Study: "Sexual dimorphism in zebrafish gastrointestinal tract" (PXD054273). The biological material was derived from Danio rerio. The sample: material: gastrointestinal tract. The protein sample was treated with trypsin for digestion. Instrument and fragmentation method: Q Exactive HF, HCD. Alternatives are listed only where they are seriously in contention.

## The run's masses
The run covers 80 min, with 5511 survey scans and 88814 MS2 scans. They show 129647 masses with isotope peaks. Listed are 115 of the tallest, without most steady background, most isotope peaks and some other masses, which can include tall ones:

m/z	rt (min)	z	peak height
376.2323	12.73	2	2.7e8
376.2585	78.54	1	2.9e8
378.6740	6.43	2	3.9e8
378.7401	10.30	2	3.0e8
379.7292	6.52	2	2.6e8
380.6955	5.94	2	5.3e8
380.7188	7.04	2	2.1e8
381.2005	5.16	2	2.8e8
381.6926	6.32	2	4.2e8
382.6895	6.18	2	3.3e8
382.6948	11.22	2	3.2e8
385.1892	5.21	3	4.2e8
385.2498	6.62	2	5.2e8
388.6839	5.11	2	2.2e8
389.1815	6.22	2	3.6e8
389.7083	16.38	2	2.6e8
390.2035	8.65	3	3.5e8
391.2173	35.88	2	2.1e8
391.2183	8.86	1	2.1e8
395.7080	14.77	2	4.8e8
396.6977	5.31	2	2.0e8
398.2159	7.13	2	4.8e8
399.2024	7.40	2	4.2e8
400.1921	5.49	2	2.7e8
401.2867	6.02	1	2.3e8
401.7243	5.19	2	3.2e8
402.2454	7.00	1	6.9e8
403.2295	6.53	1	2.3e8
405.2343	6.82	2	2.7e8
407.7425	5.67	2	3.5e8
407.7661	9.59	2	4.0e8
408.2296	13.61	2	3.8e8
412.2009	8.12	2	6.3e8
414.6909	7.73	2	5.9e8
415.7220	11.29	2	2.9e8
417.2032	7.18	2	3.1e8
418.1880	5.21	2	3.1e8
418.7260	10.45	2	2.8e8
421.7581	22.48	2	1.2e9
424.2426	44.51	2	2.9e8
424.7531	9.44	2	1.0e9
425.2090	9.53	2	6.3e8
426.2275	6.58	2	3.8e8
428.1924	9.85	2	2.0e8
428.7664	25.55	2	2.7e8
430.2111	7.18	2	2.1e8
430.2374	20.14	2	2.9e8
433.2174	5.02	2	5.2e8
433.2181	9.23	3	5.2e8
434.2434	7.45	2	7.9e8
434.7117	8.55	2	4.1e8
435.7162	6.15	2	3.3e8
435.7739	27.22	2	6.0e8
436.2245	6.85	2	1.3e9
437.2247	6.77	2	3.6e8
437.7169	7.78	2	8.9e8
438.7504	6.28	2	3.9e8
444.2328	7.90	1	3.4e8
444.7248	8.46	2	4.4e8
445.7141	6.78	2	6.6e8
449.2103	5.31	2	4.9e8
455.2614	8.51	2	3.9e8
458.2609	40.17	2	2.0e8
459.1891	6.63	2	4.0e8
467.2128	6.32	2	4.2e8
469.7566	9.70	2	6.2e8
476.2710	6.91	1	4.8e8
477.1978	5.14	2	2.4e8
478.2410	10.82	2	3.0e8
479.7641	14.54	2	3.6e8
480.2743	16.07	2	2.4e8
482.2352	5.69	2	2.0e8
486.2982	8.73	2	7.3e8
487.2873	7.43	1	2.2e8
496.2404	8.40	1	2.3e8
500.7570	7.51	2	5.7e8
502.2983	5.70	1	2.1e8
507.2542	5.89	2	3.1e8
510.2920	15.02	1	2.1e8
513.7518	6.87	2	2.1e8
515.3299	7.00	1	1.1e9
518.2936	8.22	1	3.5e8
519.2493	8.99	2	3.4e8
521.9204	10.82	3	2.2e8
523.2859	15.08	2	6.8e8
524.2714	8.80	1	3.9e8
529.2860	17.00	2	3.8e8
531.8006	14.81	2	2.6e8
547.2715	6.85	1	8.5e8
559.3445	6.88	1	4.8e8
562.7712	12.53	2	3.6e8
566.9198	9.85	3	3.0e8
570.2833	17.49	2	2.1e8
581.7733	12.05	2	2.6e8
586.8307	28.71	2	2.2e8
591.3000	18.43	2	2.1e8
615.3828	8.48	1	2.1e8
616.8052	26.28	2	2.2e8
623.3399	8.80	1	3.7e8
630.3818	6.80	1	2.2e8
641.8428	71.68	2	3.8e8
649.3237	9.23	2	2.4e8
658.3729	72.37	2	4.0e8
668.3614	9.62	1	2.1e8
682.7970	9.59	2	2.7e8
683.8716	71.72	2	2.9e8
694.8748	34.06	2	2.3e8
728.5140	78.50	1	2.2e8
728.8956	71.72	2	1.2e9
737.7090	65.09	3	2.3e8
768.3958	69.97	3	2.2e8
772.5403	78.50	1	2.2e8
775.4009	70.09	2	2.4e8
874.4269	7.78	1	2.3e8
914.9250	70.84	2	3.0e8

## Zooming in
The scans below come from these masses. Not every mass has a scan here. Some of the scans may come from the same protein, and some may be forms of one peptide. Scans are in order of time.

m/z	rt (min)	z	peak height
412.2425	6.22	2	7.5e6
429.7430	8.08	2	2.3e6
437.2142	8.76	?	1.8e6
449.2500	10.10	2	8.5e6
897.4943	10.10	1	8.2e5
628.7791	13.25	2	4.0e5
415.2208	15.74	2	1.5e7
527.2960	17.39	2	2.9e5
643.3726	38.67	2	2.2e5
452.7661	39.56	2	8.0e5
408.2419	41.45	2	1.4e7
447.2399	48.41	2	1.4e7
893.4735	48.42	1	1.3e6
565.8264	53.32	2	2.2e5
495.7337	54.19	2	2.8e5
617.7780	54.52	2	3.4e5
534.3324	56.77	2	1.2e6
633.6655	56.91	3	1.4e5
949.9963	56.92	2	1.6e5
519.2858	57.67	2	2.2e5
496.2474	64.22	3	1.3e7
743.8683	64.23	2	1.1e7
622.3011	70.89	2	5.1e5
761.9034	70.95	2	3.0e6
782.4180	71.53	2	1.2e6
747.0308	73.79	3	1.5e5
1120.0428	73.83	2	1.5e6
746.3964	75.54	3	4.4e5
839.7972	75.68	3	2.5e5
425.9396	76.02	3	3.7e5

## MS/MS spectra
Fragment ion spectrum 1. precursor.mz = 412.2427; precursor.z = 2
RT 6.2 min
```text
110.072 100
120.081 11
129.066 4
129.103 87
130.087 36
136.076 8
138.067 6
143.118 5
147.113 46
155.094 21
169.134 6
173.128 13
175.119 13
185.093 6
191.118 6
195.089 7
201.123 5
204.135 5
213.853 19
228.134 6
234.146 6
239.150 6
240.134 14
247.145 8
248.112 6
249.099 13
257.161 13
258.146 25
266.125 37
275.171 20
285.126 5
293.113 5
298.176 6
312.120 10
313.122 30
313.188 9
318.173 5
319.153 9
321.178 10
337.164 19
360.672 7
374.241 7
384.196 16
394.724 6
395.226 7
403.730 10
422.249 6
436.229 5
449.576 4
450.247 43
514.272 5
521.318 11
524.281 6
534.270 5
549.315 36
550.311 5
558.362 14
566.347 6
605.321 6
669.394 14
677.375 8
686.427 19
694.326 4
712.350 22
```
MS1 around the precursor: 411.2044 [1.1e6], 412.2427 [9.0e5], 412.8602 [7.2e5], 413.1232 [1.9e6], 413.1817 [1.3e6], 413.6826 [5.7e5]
Explained peaks:
110.072 Imm-H
129.103 y1-H2O
130.087 y1-NH3
147.113 y1
228.134 int VQ
248.112 b2-H2O
249.099 b2-NH3
257.161 y2-H2O
258.146 y2-NH3
266.125 b2
275.171 y2
313.188 int QAL
319.153 b3-H2O
337.164 b3
374.241 y3
403.730 precursor-NH3 2+
422.249 a4
450.247 b4
521.318 a5
549.315 b5
558.362 y5
669.394 y6-NH3
677.375 b6
686.427 y6
Interpretation: HQALVQK
Reliability: confident
Source protein: Large ribosomal subunit protein bL21m (mrpl21, Q05AN2)

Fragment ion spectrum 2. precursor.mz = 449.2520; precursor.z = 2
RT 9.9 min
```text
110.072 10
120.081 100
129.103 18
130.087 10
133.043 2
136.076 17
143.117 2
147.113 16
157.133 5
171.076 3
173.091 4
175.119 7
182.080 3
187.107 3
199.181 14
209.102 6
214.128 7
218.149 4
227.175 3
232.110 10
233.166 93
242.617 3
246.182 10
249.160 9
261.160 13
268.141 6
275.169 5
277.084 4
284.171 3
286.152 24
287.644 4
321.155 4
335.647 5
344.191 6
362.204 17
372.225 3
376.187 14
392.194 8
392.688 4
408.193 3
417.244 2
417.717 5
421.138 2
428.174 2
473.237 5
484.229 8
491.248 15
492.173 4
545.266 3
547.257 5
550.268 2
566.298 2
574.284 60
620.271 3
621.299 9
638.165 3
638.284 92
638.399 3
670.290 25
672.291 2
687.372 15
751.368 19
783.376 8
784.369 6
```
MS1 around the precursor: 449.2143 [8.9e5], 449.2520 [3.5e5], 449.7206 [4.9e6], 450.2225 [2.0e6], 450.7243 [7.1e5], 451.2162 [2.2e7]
Explained peaks:
110.072 Imm-H
129.103 y1-H2O
130.087 y1-NH3
133.043 a1
147.113 y1
232.110 a2
284.171 y2
484.229 b4-NH3
638.399 y5
Interpretation: C(cam)VQIIHK
Reliability: probable
Source protein: Armadillo-like helical domain-containing protein 3 (armh3, Q6PGW3)

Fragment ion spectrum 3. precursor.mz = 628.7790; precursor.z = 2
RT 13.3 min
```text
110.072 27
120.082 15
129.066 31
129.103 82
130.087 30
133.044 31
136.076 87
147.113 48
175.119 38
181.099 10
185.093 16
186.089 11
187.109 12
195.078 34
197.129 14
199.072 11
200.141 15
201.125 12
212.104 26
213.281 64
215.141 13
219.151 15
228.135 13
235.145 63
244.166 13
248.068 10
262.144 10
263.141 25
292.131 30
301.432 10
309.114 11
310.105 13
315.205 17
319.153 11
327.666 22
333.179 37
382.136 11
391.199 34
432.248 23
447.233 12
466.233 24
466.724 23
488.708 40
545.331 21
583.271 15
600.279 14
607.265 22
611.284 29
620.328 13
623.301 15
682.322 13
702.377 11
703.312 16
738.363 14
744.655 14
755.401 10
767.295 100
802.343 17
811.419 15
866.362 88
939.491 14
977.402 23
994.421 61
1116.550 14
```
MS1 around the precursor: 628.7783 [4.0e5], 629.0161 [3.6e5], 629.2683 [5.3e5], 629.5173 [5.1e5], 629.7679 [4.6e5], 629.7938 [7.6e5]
Explained peaks:
133.044 Imm-C(cam)
136.076 Imm-Y
175.119 y1
235.145 a2
263.141 b2
391.199 b3
447.233 y4
488.708 y8-H2O 2+
607.265 y5
767.295 y6
866.362 y7
977.402 y8-NH3
994.421 y8
Interpretation: VYQVC(cam)C(cam)SANR
Reliability: confident
Source protein: Probable E3 ubiquitin-protein ligase HERC4 (herc56.1, A0AB32TSH0)

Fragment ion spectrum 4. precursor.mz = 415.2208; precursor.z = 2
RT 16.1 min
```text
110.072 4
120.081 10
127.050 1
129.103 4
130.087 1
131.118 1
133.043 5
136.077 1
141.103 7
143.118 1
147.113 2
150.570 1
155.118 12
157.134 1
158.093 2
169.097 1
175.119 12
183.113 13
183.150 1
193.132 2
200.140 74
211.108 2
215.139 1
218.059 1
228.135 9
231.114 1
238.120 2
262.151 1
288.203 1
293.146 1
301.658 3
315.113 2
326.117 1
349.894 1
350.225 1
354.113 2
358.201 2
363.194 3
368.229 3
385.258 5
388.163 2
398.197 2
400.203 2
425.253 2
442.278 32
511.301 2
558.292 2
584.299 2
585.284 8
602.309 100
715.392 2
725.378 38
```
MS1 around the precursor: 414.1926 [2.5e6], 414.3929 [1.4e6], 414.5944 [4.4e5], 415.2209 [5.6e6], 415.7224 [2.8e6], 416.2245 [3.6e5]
Explained peaks:
133.043 Imm-C(cam)
158.093 y1-NH3
175.119 y1
200.140 a2
211.108 b2-NH3
218.059 int C(cam)G
228.135 b2
288.203 y2
293.146 y5-NH3 2+
301.658 y5 2+
315.113 int C(cam)GP
358.201 y6 2+
368.229 y3-NH3
385.258 y3
388.163 b3
425.253 y4-NH3
442.278 y4
585.284 y5-NH3
602.309 y5
715.392 y6
Interpretation: NIC(cam)GPLR
Reliability: confident
Source protein: Phospholipid scramblase (plscr3a, A2BEN3)

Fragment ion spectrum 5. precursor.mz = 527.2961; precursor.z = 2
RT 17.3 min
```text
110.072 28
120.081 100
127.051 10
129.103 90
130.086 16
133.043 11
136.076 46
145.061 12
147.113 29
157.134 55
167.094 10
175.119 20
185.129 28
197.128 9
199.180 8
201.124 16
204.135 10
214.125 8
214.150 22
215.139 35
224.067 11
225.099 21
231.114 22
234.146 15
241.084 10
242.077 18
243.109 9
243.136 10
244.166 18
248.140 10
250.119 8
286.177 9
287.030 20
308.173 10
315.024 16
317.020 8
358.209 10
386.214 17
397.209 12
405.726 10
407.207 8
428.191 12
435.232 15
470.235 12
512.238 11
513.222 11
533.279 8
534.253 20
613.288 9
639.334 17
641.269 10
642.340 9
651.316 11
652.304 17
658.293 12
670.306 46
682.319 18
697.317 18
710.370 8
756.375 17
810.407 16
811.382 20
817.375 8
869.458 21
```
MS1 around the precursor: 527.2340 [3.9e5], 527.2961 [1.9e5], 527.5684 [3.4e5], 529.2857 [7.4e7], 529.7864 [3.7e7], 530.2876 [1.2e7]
Explained peaks:
110.072 Imm-H
120.081 Imm-F
129.103 y1-H2O
130.086 y1-NH3
147.113 y1
157.134 a2
185.129 b2
244.166 y2
358.209 y3
397.209 b7-NH3 2+
435.232 y7 2+
513.222 int NHFN
642.340 y5
756.375 y6
869.458 y7
Interpretation: AIINHFNPK
Reliability: confident
Source protein: Armadillo-like helical domain-containing protein 3 (armh3, Q6PGW3)

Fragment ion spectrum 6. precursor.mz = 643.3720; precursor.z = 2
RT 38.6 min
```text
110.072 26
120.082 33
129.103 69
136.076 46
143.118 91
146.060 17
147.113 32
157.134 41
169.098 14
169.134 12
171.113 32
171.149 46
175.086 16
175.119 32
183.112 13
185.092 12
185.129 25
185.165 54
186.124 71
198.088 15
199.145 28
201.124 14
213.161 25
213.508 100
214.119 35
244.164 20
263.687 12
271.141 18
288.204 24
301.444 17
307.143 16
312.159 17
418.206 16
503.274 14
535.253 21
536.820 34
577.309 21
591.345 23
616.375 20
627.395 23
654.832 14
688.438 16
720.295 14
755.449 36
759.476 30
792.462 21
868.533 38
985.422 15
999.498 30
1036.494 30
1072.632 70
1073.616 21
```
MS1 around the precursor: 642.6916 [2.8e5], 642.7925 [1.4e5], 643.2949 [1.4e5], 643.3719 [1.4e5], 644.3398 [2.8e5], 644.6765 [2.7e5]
Explained peaks:
120.082 Imm-F
129.103 y1-H2O
147.113 y1
186.124 a2
214.119 b2
244.164 y2
271.141 b3
418.206 b4
536.820 y9 2+
627.395 y5
755.449 y6
868.533 y7
1072.632 y9
Interpretation: NVGFIQLNRPK
Reliability: confident
Source protein: Enoyl-CoA hydratase, mitochondrial (echs1, Q7ZZ04)

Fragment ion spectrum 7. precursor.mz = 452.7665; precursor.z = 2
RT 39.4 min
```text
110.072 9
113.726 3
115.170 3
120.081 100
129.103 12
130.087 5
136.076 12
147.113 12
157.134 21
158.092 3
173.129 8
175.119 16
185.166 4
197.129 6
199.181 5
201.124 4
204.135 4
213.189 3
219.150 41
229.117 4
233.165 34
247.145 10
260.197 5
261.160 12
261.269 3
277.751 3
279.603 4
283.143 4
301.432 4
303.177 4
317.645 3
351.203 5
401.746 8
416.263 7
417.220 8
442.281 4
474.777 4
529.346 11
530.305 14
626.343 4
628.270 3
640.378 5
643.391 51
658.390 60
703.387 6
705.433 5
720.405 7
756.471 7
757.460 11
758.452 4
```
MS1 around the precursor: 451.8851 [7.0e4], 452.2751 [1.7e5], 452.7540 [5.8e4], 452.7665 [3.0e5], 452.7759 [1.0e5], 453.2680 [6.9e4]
Explained peaks:
120.081 Imm-F
158.092 y1-NH3
175.119 y1
201.124 int VE-CO
219.150 a2
229.117 int VE
247.145 b2
303.177 y2
416.263 y3
529.346 y4
640.378 y5-H2O
658.390 y5
757.460 y6
Interpretation: FVEILQR
Reliability: confident
Source protein: Probable E3 ubiquitin-protein ligase HERC4 (herc56.1, A0AB32TSH0)

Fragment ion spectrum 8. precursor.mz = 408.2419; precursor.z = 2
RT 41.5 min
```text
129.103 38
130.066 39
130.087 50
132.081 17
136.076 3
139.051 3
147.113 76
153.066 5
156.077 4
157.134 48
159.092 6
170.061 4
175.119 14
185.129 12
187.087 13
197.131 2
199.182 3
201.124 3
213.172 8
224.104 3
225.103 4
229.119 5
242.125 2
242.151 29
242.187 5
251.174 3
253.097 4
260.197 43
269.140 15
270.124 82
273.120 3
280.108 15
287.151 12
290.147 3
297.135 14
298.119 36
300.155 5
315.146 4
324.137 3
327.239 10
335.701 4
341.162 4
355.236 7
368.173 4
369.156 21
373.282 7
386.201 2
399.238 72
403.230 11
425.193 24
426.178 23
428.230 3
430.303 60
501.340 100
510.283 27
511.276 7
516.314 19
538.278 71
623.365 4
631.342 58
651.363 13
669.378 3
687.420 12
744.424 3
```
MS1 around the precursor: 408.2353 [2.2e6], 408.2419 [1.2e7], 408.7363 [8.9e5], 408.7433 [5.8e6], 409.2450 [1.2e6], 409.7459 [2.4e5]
Explained peaks:
129.103 y1-H2O
130.087 y1-NH3
147.113 y1
159.092 Imm-W
242.151 int AGL
242.187 y2-H2O
251.174 y5 2+
260.197 y2
287.151 a2
297.135 b2-H2O
298.119 b2-NH3
315.146 b2
335.701 y6-NH3 2+
355.236 int AGLI
368.173 b3-H2O
369.156 b3-NH3
373.282 y3
399.238 precursor-H2O 2+
425.193 b4-H2O
426.178 b4-NH3
428.230 int WAGL
430.303 y4
501.340 y5
538.278 b5-H2O
651.363 b6-H2O
669.378 b6
687.420 y6
Interpretation: QWAGLIK
Reliability: confident
Source protein: Phospholipid scramblase (plscr3a, A2BEN3)

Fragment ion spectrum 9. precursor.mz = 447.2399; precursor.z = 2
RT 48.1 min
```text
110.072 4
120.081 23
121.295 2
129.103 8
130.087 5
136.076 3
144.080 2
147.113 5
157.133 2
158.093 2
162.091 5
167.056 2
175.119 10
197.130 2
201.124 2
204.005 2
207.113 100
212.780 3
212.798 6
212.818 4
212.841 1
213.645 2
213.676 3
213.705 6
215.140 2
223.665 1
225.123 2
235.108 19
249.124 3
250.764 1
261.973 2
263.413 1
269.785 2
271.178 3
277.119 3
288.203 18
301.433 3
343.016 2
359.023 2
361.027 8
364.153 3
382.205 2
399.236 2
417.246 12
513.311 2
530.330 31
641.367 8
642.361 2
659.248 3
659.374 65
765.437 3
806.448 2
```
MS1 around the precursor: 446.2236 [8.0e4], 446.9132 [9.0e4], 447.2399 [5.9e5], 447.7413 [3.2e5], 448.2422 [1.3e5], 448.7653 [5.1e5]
Explained peaks:
120.081 Imm-F
158.093 y1-NH3
175.119 y1
207.113 a2
235.108 b2
249.124 int FE-CO
271.178 y2-NH3
277.119 int FE
288.203 y2
364.153 b3
399.236 y3-H2O
417.246 y3
530.330 y4
641.367 y5-H2O
659.374 y5
806.448 y6
Interpretation: SFEIEIR
Reliability: confident
Source protein: Phospholipid scramblase (plscr3a, A2BEN3)

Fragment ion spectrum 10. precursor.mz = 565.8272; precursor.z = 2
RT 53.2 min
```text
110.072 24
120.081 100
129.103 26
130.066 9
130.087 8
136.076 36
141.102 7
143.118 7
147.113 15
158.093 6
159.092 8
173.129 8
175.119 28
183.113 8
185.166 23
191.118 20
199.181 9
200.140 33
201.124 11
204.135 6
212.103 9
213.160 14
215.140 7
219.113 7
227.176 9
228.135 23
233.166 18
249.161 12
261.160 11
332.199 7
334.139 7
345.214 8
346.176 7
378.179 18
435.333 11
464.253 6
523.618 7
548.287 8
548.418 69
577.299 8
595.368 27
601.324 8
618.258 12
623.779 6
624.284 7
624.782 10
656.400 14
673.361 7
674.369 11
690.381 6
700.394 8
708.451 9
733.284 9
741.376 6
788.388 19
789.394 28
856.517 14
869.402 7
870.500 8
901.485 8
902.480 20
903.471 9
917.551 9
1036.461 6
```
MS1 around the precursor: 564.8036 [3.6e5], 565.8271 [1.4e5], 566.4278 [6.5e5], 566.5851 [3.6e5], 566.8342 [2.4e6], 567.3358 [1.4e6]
Explained peaks:
110.072 Imm-H
120.081 Imm-F
158.093 y1-NH3
175.119 y1
233.166 a2
261.160 b2
332.199 b3
601.324 y5
700.394 y6
870.500 y8
Interpretation: LFAVVHFAAR
Reliability: confident
Source protein: Large ribosomal subunit protein bL21m (mrpl21, Q05AN2)

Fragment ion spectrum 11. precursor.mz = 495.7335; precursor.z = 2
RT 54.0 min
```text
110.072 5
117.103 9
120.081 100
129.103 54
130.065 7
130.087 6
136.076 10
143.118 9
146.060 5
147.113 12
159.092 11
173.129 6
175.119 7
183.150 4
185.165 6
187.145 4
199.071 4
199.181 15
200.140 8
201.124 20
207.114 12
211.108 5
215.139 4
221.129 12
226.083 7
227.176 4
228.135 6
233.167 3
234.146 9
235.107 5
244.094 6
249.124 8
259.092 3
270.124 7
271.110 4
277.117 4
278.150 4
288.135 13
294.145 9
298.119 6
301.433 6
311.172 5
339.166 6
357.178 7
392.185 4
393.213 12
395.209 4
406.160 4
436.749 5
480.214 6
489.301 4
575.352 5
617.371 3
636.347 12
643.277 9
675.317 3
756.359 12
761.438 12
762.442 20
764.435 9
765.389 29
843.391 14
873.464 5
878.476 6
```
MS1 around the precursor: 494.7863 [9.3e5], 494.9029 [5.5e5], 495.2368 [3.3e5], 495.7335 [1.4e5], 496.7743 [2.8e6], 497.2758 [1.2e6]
Explained peaks:
120.081 Imm-F
129.103 y1-H2O
130.087 y1-NH3
136.076 Imm-Y
147.113 y1
207.114 a2
234.146 y2
235.107 b2
392.185 int LYD
480.214 y4
643.277 y5
756.359 y6
843.391 y7
Interpretation: FSLYDMSK
Reliability: probable
Source protein: Phospholipid scramblase (plscr3a, A2BEN3)

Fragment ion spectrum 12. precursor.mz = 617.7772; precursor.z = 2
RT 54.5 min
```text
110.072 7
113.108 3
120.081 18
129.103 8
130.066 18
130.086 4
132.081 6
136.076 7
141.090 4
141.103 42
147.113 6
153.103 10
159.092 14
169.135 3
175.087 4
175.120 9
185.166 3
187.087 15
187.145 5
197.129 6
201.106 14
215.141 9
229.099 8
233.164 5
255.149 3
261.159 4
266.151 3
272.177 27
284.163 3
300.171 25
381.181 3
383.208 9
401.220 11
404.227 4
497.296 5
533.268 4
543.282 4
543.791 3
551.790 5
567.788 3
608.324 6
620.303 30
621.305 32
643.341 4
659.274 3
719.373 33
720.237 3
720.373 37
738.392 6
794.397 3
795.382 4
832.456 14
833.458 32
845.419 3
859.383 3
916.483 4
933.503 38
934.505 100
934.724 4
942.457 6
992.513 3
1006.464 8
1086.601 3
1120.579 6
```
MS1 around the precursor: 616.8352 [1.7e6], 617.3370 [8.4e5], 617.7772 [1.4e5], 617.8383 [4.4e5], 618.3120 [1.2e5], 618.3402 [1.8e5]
Explained peaks:
120.081 Imm-F
129.103 y1-H2O
130.086 y1-NH3
136.076 Imm-Y
147.113 y1
201.106 a2
229.099 b2
381.181 y3
659.274 y5
859.383 y7
942.457 y8-CH4SO
1006.464 y8
Interpretation: PMFSLYDM(ox)SK
Reliability: possible
Source protein: Phospholipid scramblase (plscr3a, A2BEN3), if the peptide is right

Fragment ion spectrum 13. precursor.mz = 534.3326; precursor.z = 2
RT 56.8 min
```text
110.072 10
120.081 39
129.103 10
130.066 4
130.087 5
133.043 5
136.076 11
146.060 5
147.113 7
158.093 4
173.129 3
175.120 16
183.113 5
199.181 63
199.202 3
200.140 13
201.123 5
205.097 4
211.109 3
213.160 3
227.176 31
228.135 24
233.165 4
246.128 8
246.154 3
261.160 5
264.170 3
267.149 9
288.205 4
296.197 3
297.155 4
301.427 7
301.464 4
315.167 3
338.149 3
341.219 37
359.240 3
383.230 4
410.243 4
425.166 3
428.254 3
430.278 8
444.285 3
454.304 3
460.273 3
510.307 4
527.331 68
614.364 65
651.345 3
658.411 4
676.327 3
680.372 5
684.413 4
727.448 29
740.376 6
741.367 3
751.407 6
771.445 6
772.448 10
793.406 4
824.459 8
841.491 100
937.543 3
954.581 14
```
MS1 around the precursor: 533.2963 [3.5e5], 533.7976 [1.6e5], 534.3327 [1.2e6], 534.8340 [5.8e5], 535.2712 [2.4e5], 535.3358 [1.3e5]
Explained peaks:
158.093 y1-NH3
173.129 int LS-CO
175.120 y1
183.113 int LS-H2O
199.181 a2
200.140 int LN-CO
201.123 int LS
227.176 b2
228.135 int LN
264.170 y5 2+
288.205 y2
297.155 int NLS-H2O
315.167 int NLS
341.219 b3
359.240 y3
428.254 int LNLS
430.278 y4
454.304 b4
510.307 y5-NH3
527.331 y5
614.364 y6
727.448 y7
824.459 y8-NH3
841.491 y8
937.543 y9-NH3
954.581 y9
Interpretation: ILNLSPAALR
Reliability: confident
Source protein: Probable E3 ubiquitin-protein ligase HERC4 (herc56.1, A0AB32TSH0)

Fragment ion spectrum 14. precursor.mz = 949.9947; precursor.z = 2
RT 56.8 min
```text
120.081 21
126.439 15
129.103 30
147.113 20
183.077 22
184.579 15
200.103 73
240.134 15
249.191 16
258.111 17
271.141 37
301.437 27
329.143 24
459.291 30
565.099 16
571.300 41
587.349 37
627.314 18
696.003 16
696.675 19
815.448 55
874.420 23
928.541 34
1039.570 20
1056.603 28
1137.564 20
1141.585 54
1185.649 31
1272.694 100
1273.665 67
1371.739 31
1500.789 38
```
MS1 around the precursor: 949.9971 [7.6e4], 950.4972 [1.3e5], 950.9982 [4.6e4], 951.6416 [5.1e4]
Explained peaks:
129.103 y1-H2O
147.113 y1
183.077 b2-NH3
200.103 b2
258.111 int QE
271.141 b3
329.143 int AQE
459.291 y5
587.349 y6
627.314 b6
815.448 y8
928.541 y9
1039.570 y10-NH3
1056.603 y10
1185.649 y11
1272.694 y12
1371.739 y13
1500.789 y14
Interpretation: AQAQEVSEQLEVQAGALK
Reliability: confident
Source protein: Apolipoprotein Eb (apoeb, O42364)

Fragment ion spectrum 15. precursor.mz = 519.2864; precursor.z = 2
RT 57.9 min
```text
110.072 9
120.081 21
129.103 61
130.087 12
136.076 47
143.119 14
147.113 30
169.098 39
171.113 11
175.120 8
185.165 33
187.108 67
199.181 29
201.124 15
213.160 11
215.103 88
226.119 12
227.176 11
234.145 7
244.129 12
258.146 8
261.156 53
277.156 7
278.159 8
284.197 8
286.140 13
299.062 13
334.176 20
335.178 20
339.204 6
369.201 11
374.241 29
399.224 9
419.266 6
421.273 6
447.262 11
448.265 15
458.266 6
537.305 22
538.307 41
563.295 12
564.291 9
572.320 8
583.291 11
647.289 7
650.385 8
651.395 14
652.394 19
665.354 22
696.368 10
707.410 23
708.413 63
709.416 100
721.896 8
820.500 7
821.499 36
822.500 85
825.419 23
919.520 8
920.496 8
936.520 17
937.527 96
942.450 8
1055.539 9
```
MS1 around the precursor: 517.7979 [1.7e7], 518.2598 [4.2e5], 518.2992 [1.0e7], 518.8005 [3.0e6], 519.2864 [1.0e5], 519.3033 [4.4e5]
Explained peaks:
129.103 y1-H2O
130.087 y1-NH3
136.076 Imm-Y
147.113 y1
185.165 a2
213.160 b2
234.145 y2
583.291 y4
696.368 y5
825.419 y6
920.496 y7-H2O
Interpretation: VLEIYWSK
Reliability: likely
Source protein: Probable E3 ubiquitin-protein ligase HERC4 (herc56.1, A0AB32TSH0), if the peptide is right
Apparently also in the isolation window: VDLGLYLNK, 2+, precursor 517.80. Ions: b2 215.103, y2 261.156, y3 374.241, y4 537.305, y5 650.385, y6 707.410, y7 820.500

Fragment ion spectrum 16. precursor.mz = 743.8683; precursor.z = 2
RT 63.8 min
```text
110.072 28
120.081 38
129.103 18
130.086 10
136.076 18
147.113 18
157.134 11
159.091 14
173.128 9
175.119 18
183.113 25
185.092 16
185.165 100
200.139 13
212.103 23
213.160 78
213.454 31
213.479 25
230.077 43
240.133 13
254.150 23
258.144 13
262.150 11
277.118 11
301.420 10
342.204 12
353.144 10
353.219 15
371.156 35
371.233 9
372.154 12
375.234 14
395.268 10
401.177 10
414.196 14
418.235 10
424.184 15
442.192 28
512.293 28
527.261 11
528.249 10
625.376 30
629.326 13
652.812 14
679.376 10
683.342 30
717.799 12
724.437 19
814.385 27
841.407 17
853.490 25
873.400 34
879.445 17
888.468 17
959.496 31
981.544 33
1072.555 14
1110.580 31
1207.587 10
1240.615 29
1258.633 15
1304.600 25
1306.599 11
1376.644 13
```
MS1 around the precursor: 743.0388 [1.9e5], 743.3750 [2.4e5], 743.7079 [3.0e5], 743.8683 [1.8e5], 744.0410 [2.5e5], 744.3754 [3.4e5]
Explained peaks:
110.072 Imm-H
120.081 Imm-F
175.119 y1
230.077 b2
262.150 y2
375.234 y3
512.293 y4
625.376 y5
629.326 y10 2+
853.490 y7
981.544 y8
1110.580 y9
Interpretation: DNFEQEVIHLSR
Reliability: confident
Source protein: Phospholipid scramblase (plscr3a, A2BEN3)

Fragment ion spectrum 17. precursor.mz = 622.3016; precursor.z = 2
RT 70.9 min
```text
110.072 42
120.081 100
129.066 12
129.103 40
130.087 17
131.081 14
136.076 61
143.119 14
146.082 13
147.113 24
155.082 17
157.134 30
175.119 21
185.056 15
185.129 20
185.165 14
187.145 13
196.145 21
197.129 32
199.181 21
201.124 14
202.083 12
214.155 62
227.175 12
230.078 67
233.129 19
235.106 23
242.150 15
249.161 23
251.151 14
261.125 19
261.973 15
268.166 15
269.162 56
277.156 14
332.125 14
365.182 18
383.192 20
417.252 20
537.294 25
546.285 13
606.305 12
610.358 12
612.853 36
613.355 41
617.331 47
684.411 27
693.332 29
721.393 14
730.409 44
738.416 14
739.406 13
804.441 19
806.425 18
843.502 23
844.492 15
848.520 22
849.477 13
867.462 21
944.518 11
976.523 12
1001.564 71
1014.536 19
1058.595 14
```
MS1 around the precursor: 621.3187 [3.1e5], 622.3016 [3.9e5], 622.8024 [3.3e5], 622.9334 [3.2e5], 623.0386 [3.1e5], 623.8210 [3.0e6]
Compared with scan 16, the neutral mass is about 243.13 Da lighter. The peaks in common include that scan's b2. Moved by the same mass: scan 16's y4 to 269.162 (y2 here), y7 to 610.358 (y5 here), y8 to 738.416 (y6 here), y9 to 867.462 (y7 here).
Explained peaks:
110.072 Imm-H
120.081 Imm-F
202.083 a2
230.078 b2
251.151 y2-H2O
269.162 y2
610.358 y5
721.393 y6-NH3
738.416 y6
867.462 y7
1014.536 y8
Interpretation: DNFEQEVIHL
Reliability: confident
Source protein: Phospholipid scramblase (plscr3a, A2BEN3)

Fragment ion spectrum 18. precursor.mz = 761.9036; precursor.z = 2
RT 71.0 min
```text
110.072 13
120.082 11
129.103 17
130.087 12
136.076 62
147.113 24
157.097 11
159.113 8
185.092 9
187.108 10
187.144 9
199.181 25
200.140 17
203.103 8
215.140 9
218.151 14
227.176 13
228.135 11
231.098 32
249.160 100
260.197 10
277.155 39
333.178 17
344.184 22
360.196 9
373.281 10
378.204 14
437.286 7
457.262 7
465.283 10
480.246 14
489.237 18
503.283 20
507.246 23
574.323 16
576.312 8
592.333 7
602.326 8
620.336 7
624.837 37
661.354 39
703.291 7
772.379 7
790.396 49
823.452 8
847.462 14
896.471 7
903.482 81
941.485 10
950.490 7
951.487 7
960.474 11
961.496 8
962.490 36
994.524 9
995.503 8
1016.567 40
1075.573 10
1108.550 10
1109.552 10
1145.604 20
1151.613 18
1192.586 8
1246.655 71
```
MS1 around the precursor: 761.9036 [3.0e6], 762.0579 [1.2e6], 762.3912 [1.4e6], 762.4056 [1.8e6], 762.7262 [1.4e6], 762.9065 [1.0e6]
Explained peaks:
129.103 y1-H2O
130.087 y1-NH3
136.076 Imm-Y
147.113 y1
187.144 int IT-CO
199.181 int IL-CO
200.140 y2-H2O
203.103 int TE-CO
215.140 int IT
218.151 y2
227.176 int IL
231.098 int TE
249.160 a2
277.155 b2
333.178 y3
344.184 int ITE
360.196 b3-H2O
378.204 b3
489.237 b4-H2O
503.283 y5
507.246 b4
574.323 y6
592.333 a5
602.326 b5-H2O
620.336 b5
661.354 y7
772.379 y8-H2O
790.396 y8
903.482 y9
1016.567 y10
1145.604 y11
1246.655 y12
Interpretation: YITEILESAGIDAK
Reliability: confident
Source protein: Si:dkey-9i23.15 (si:dkey-9i23.15, B8A638)

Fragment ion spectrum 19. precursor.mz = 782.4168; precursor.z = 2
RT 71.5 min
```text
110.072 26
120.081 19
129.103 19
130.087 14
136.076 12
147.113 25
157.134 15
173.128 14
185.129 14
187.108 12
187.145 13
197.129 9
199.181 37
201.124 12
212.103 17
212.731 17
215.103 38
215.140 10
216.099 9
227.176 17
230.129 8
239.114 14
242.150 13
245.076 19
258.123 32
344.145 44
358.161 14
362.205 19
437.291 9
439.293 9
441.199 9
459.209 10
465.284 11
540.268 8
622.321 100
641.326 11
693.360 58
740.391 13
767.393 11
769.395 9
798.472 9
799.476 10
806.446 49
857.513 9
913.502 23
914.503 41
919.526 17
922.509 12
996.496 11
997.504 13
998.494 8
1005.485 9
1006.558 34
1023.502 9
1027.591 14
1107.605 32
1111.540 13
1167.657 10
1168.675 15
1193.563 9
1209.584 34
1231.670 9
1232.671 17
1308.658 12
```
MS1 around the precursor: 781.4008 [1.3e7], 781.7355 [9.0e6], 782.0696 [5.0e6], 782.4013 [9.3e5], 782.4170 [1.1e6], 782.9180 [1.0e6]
Explained peaks:
129.103 y1-H2O
130.087 y1-NH3
136.076 Imm-Y
147.113 y1
187.108 a2
215.103 b2
344.145 b3
358.161 int DEL
362.205 y3
459.209 int DELT
540.268 b5-H2O
622.321 y5
693.360 y6
806.446 y7
919.526 y8
1006.558 y9
1107.605 y10
Interpretation: VDELTSLLAPYSQK
Reliability: confident
Source protein: Apolipoprotein Eb (apoeb, O42364)

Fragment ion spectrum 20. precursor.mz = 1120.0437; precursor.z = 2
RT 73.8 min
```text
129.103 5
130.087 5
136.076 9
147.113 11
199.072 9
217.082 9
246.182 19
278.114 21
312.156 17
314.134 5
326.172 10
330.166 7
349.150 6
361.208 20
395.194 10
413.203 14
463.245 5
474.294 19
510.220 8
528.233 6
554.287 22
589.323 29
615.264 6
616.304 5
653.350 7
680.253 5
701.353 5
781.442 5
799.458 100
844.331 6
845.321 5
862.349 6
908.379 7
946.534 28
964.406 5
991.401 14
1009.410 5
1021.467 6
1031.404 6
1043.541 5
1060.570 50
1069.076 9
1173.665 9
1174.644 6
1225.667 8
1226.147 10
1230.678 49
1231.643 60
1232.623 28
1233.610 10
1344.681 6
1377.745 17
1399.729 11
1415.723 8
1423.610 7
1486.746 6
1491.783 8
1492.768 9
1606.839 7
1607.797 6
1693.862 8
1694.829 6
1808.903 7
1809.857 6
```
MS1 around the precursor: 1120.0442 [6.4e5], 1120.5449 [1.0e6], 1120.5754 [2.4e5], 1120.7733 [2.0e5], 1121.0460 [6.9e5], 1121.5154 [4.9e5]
Explained peaks:
129.103 y1-H2O
130.087 y1-NH3
147.113 y1
199.072 b2-H2O
217.082 b2
246.182 y2
312.156 b3-H2O
326.172 int PID
330.166 b3
361.208 y3
413.203 b4-H2O
474.294 y4
528.233 b5-H2O
554.287 int PIDLD
589.323 y5
615.264 b6-H2O
653.350 int PIDLDV
781.442 y7-H2O
799.458 y7
844.331 b8-H2O
845.321 b8-NH3
862.349 b8
946.534 y8
991.401 b9-H2O
1009.410 b9
1043.541 y9-NH3
1060.570 y9
1173.665 y10
1230.678 y11
1377.745 y12
1423.610 b13-NH3
1491.783 y13
1606.839 y14
1693.862 y15
1808.903 y16
Interpretation: ESLTDSDNFGINFPIDLDVK
Reliability: confident
Source protein: Phospholipid scramblase (plscr3a, A2BEN3)

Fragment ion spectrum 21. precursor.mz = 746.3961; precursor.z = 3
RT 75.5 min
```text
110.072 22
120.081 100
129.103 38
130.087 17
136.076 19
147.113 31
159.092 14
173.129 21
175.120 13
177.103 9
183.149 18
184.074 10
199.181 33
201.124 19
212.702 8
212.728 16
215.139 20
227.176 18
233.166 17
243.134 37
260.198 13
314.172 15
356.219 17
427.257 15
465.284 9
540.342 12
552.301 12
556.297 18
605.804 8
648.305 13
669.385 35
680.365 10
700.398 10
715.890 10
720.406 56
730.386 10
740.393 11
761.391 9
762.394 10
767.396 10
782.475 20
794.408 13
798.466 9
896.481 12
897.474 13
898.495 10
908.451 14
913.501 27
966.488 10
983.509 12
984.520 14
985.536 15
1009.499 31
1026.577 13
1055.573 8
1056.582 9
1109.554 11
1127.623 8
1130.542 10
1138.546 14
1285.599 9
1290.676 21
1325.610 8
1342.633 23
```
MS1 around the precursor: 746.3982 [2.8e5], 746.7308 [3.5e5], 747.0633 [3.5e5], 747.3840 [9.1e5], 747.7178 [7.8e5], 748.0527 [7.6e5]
Explained peaks:
120.081 Imm-F
129.103 y1-H2O
130.087 y1-NH3
136.076 Imm-Y
147.113 y1
199.181 int LL-CO
215.139 a2
227.176 int LL
243.134 b2
260.198 y2
314.172 int LEA
356.219 b3
427.257 int LLEA
552.301 y4
669.385 b6
680.365 y5
740.393 precursor-H2O 3+
782.475 b7
794.408 y6
908.451 y7
1009.499 y8
1138.546 y9
1325.610 y11-NH3
1342.633 y11
Interpretation: IELLEAIIGFETNNQYEIK
Reliability: confident
Source protein: Phospholipid scramblase (plscr3a, A2BEN3)

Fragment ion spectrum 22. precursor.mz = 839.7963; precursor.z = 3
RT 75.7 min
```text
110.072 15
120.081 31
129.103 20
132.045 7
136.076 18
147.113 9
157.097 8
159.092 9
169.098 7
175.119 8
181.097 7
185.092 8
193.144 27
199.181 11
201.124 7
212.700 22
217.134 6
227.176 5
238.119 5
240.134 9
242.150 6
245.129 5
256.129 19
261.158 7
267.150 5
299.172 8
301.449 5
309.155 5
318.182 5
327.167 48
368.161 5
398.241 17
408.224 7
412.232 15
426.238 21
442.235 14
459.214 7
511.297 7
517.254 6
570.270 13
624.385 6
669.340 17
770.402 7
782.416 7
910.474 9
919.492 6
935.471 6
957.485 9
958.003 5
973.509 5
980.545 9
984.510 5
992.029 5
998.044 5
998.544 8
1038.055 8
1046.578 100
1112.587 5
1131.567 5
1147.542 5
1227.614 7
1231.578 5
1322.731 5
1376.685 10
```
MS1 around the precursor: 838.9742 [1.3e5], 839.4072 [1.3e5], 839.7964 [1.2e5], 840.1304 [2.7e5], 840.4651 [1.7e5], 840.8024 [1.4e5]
Explained peaks:
110.072 Imm-H
129.103 y1-H2O
136.076 Imm-Y
147.113 y1
157.097 a2
169.098 int PA
185.092 b2
199.181 int IL-CO
227.176 int IL
238.119 b3-H2O
240.134 int PAA
242.150 int QI
256.129 b3
299.172 a4
309.155 b4-H2O
327.167 b4
398.241 a5
408.224 b5-H2O
412.232 y3
426.238 b5
511.297 y4
624.385 y5
919.492 b10
980.545 y8
998.044 y17 2+
998.544 y17 2+ iso1
1038.055 y18-NH3 2+
1046.578 y18 2+
1322.731 y11
Interpretation: SPAAVPPGLEYLTQIDQILVHQK
Reliability: confident
Source protein: Phospholipid scramblase (plscr3a, A2BEN3)

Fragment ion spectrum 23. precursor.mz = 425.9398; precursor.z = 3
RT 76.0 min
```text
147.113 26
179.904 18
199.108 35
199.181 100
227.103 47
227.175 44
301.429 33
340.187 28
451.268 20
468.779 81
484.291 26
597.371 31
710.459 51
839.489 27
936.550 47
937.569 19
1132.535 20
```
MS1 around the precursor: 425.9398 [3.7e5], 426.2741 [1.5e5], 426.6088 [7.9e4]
Explained peaks:
147.113 y1
199.108 int PE-CO
199.181 a2
227.103 int PE
227.175 b2
340.187 int LPE
451.268 int LISH
468.779 y8 2+
484.291 y4
597.371 y5
710.459 y6
839.489 y7
936.550 y8
Interpretation: ILLPELISHLK
Reliability: confident
Source protein: Probable E3 ubiquitin-protein ligase HERC4 (herc56.1, A0AB32TSH0)

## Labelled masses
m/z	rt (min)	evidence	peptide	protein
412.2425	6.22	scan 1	HQALVQK	mrpl21
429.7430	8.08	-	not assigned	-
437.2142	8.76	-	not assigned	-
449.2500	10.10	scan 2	C(cam)VQIIHK	armh3
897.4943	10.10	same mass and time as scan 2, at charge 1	C(cam)VQIIHK	armh3
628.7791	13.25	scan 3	VYQVC(cam)C(cam)SANR	herc56.1
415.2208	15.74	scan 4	NIC(cam)GPLR	plscr3a
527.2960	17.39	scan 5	AIINHFNPK	armh3
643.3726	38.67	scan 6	NVGFIQLNRPK	echs1
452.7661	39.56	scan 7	FVEILQR	herc56.1
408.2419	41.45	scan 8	QWAGLIK	plscr3a
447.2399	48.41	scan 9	SFEIEIR	plscr3a
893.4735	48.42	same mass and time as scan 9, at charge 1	SFEIEIR	plscr3a
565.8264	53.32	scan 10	LFAVVHFAAR	mrpl21
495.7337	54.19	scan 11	FSLYDMSK	plscr3a
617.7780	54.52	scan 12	PMFSLYDM(ox)SK (uncertain)	plscr3a, if the peptide is right
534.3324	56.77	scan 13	ILNLSPAALR	herc56.1
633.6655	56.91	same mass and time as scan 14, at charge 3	AQAQEVSEQLEVQAGALK	apoeb
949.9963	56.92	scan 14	AQAQEVSEQLEVQAGALK	apoeb
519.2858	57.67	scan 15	VLEIYWSK (uncertain)	herc56.1, if the peptide is right
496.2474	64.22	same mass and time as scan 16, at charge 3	DNFEQEVIHLSR	plscr3a
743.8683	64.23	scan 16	DNFEQEVIHLSR	plscr3a
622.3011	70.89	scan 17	DNFEQEVIHL	plscr3a
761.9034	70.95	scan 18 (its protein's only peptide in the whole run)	YITEILESAGIDAK	si:dkey-9i23.15 (rests on one peptide)
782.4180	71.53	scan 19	VDELTSLLAPYSQK	apoeb
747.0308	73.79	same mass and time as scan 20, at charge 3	ESLTDSDNFGINFPIDLDVK	plscr3a
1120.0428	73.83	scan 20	ESLTDSDNFGINFPIDLDVK	plscr3a
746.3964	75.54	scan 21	IELLEAIIGFETNNQYEIK	plscr3a
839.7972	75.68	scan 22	SPAAVPPGLEYLTQIDQILVHQK	plscr3a
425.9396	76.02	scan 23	ILLPELISHLK	herc56.1

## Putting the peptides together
- Scans 1 and 10: 2 peptides of Large ribosomal subunit protein bL21m (mrpl21, Q05AN2). These scans cover residues 79-85 and 98-107 of its 208 residues.
- Scans 2 and 5: 2 peptides of Armadillo-like helical domain-containing protein 3 (armh3, Q6PGW3). These scans cover residues 471-477 and 595-603 of its 689 residues.
- Scans 3, 7, 13 and 23: 4 peptides of Probable E3 ubiquitin-protein ligase HERC4 (herc56.1, A0AB32TSH0). These scans cover residues 468-478, 493-502 and 550-566 of its 992 residues. Scan 15 may belong here too.
- Scans 4, 8, 9, 11, 16, 17, 20, 21 and 22: 9 peptides of Phospholipid scramblase (plscr3a, A2BEN3). These scans cover residues 7-48, 68-93, 133-140 and 177-203 of its 234 residues. Scan 12 may belong here too.
- Scans 14 and 19: 2 peptides of Apolipoprotein Eb (apoeb, O42364). These scans cover residues 210-227 and 245-258 of its 281 residues.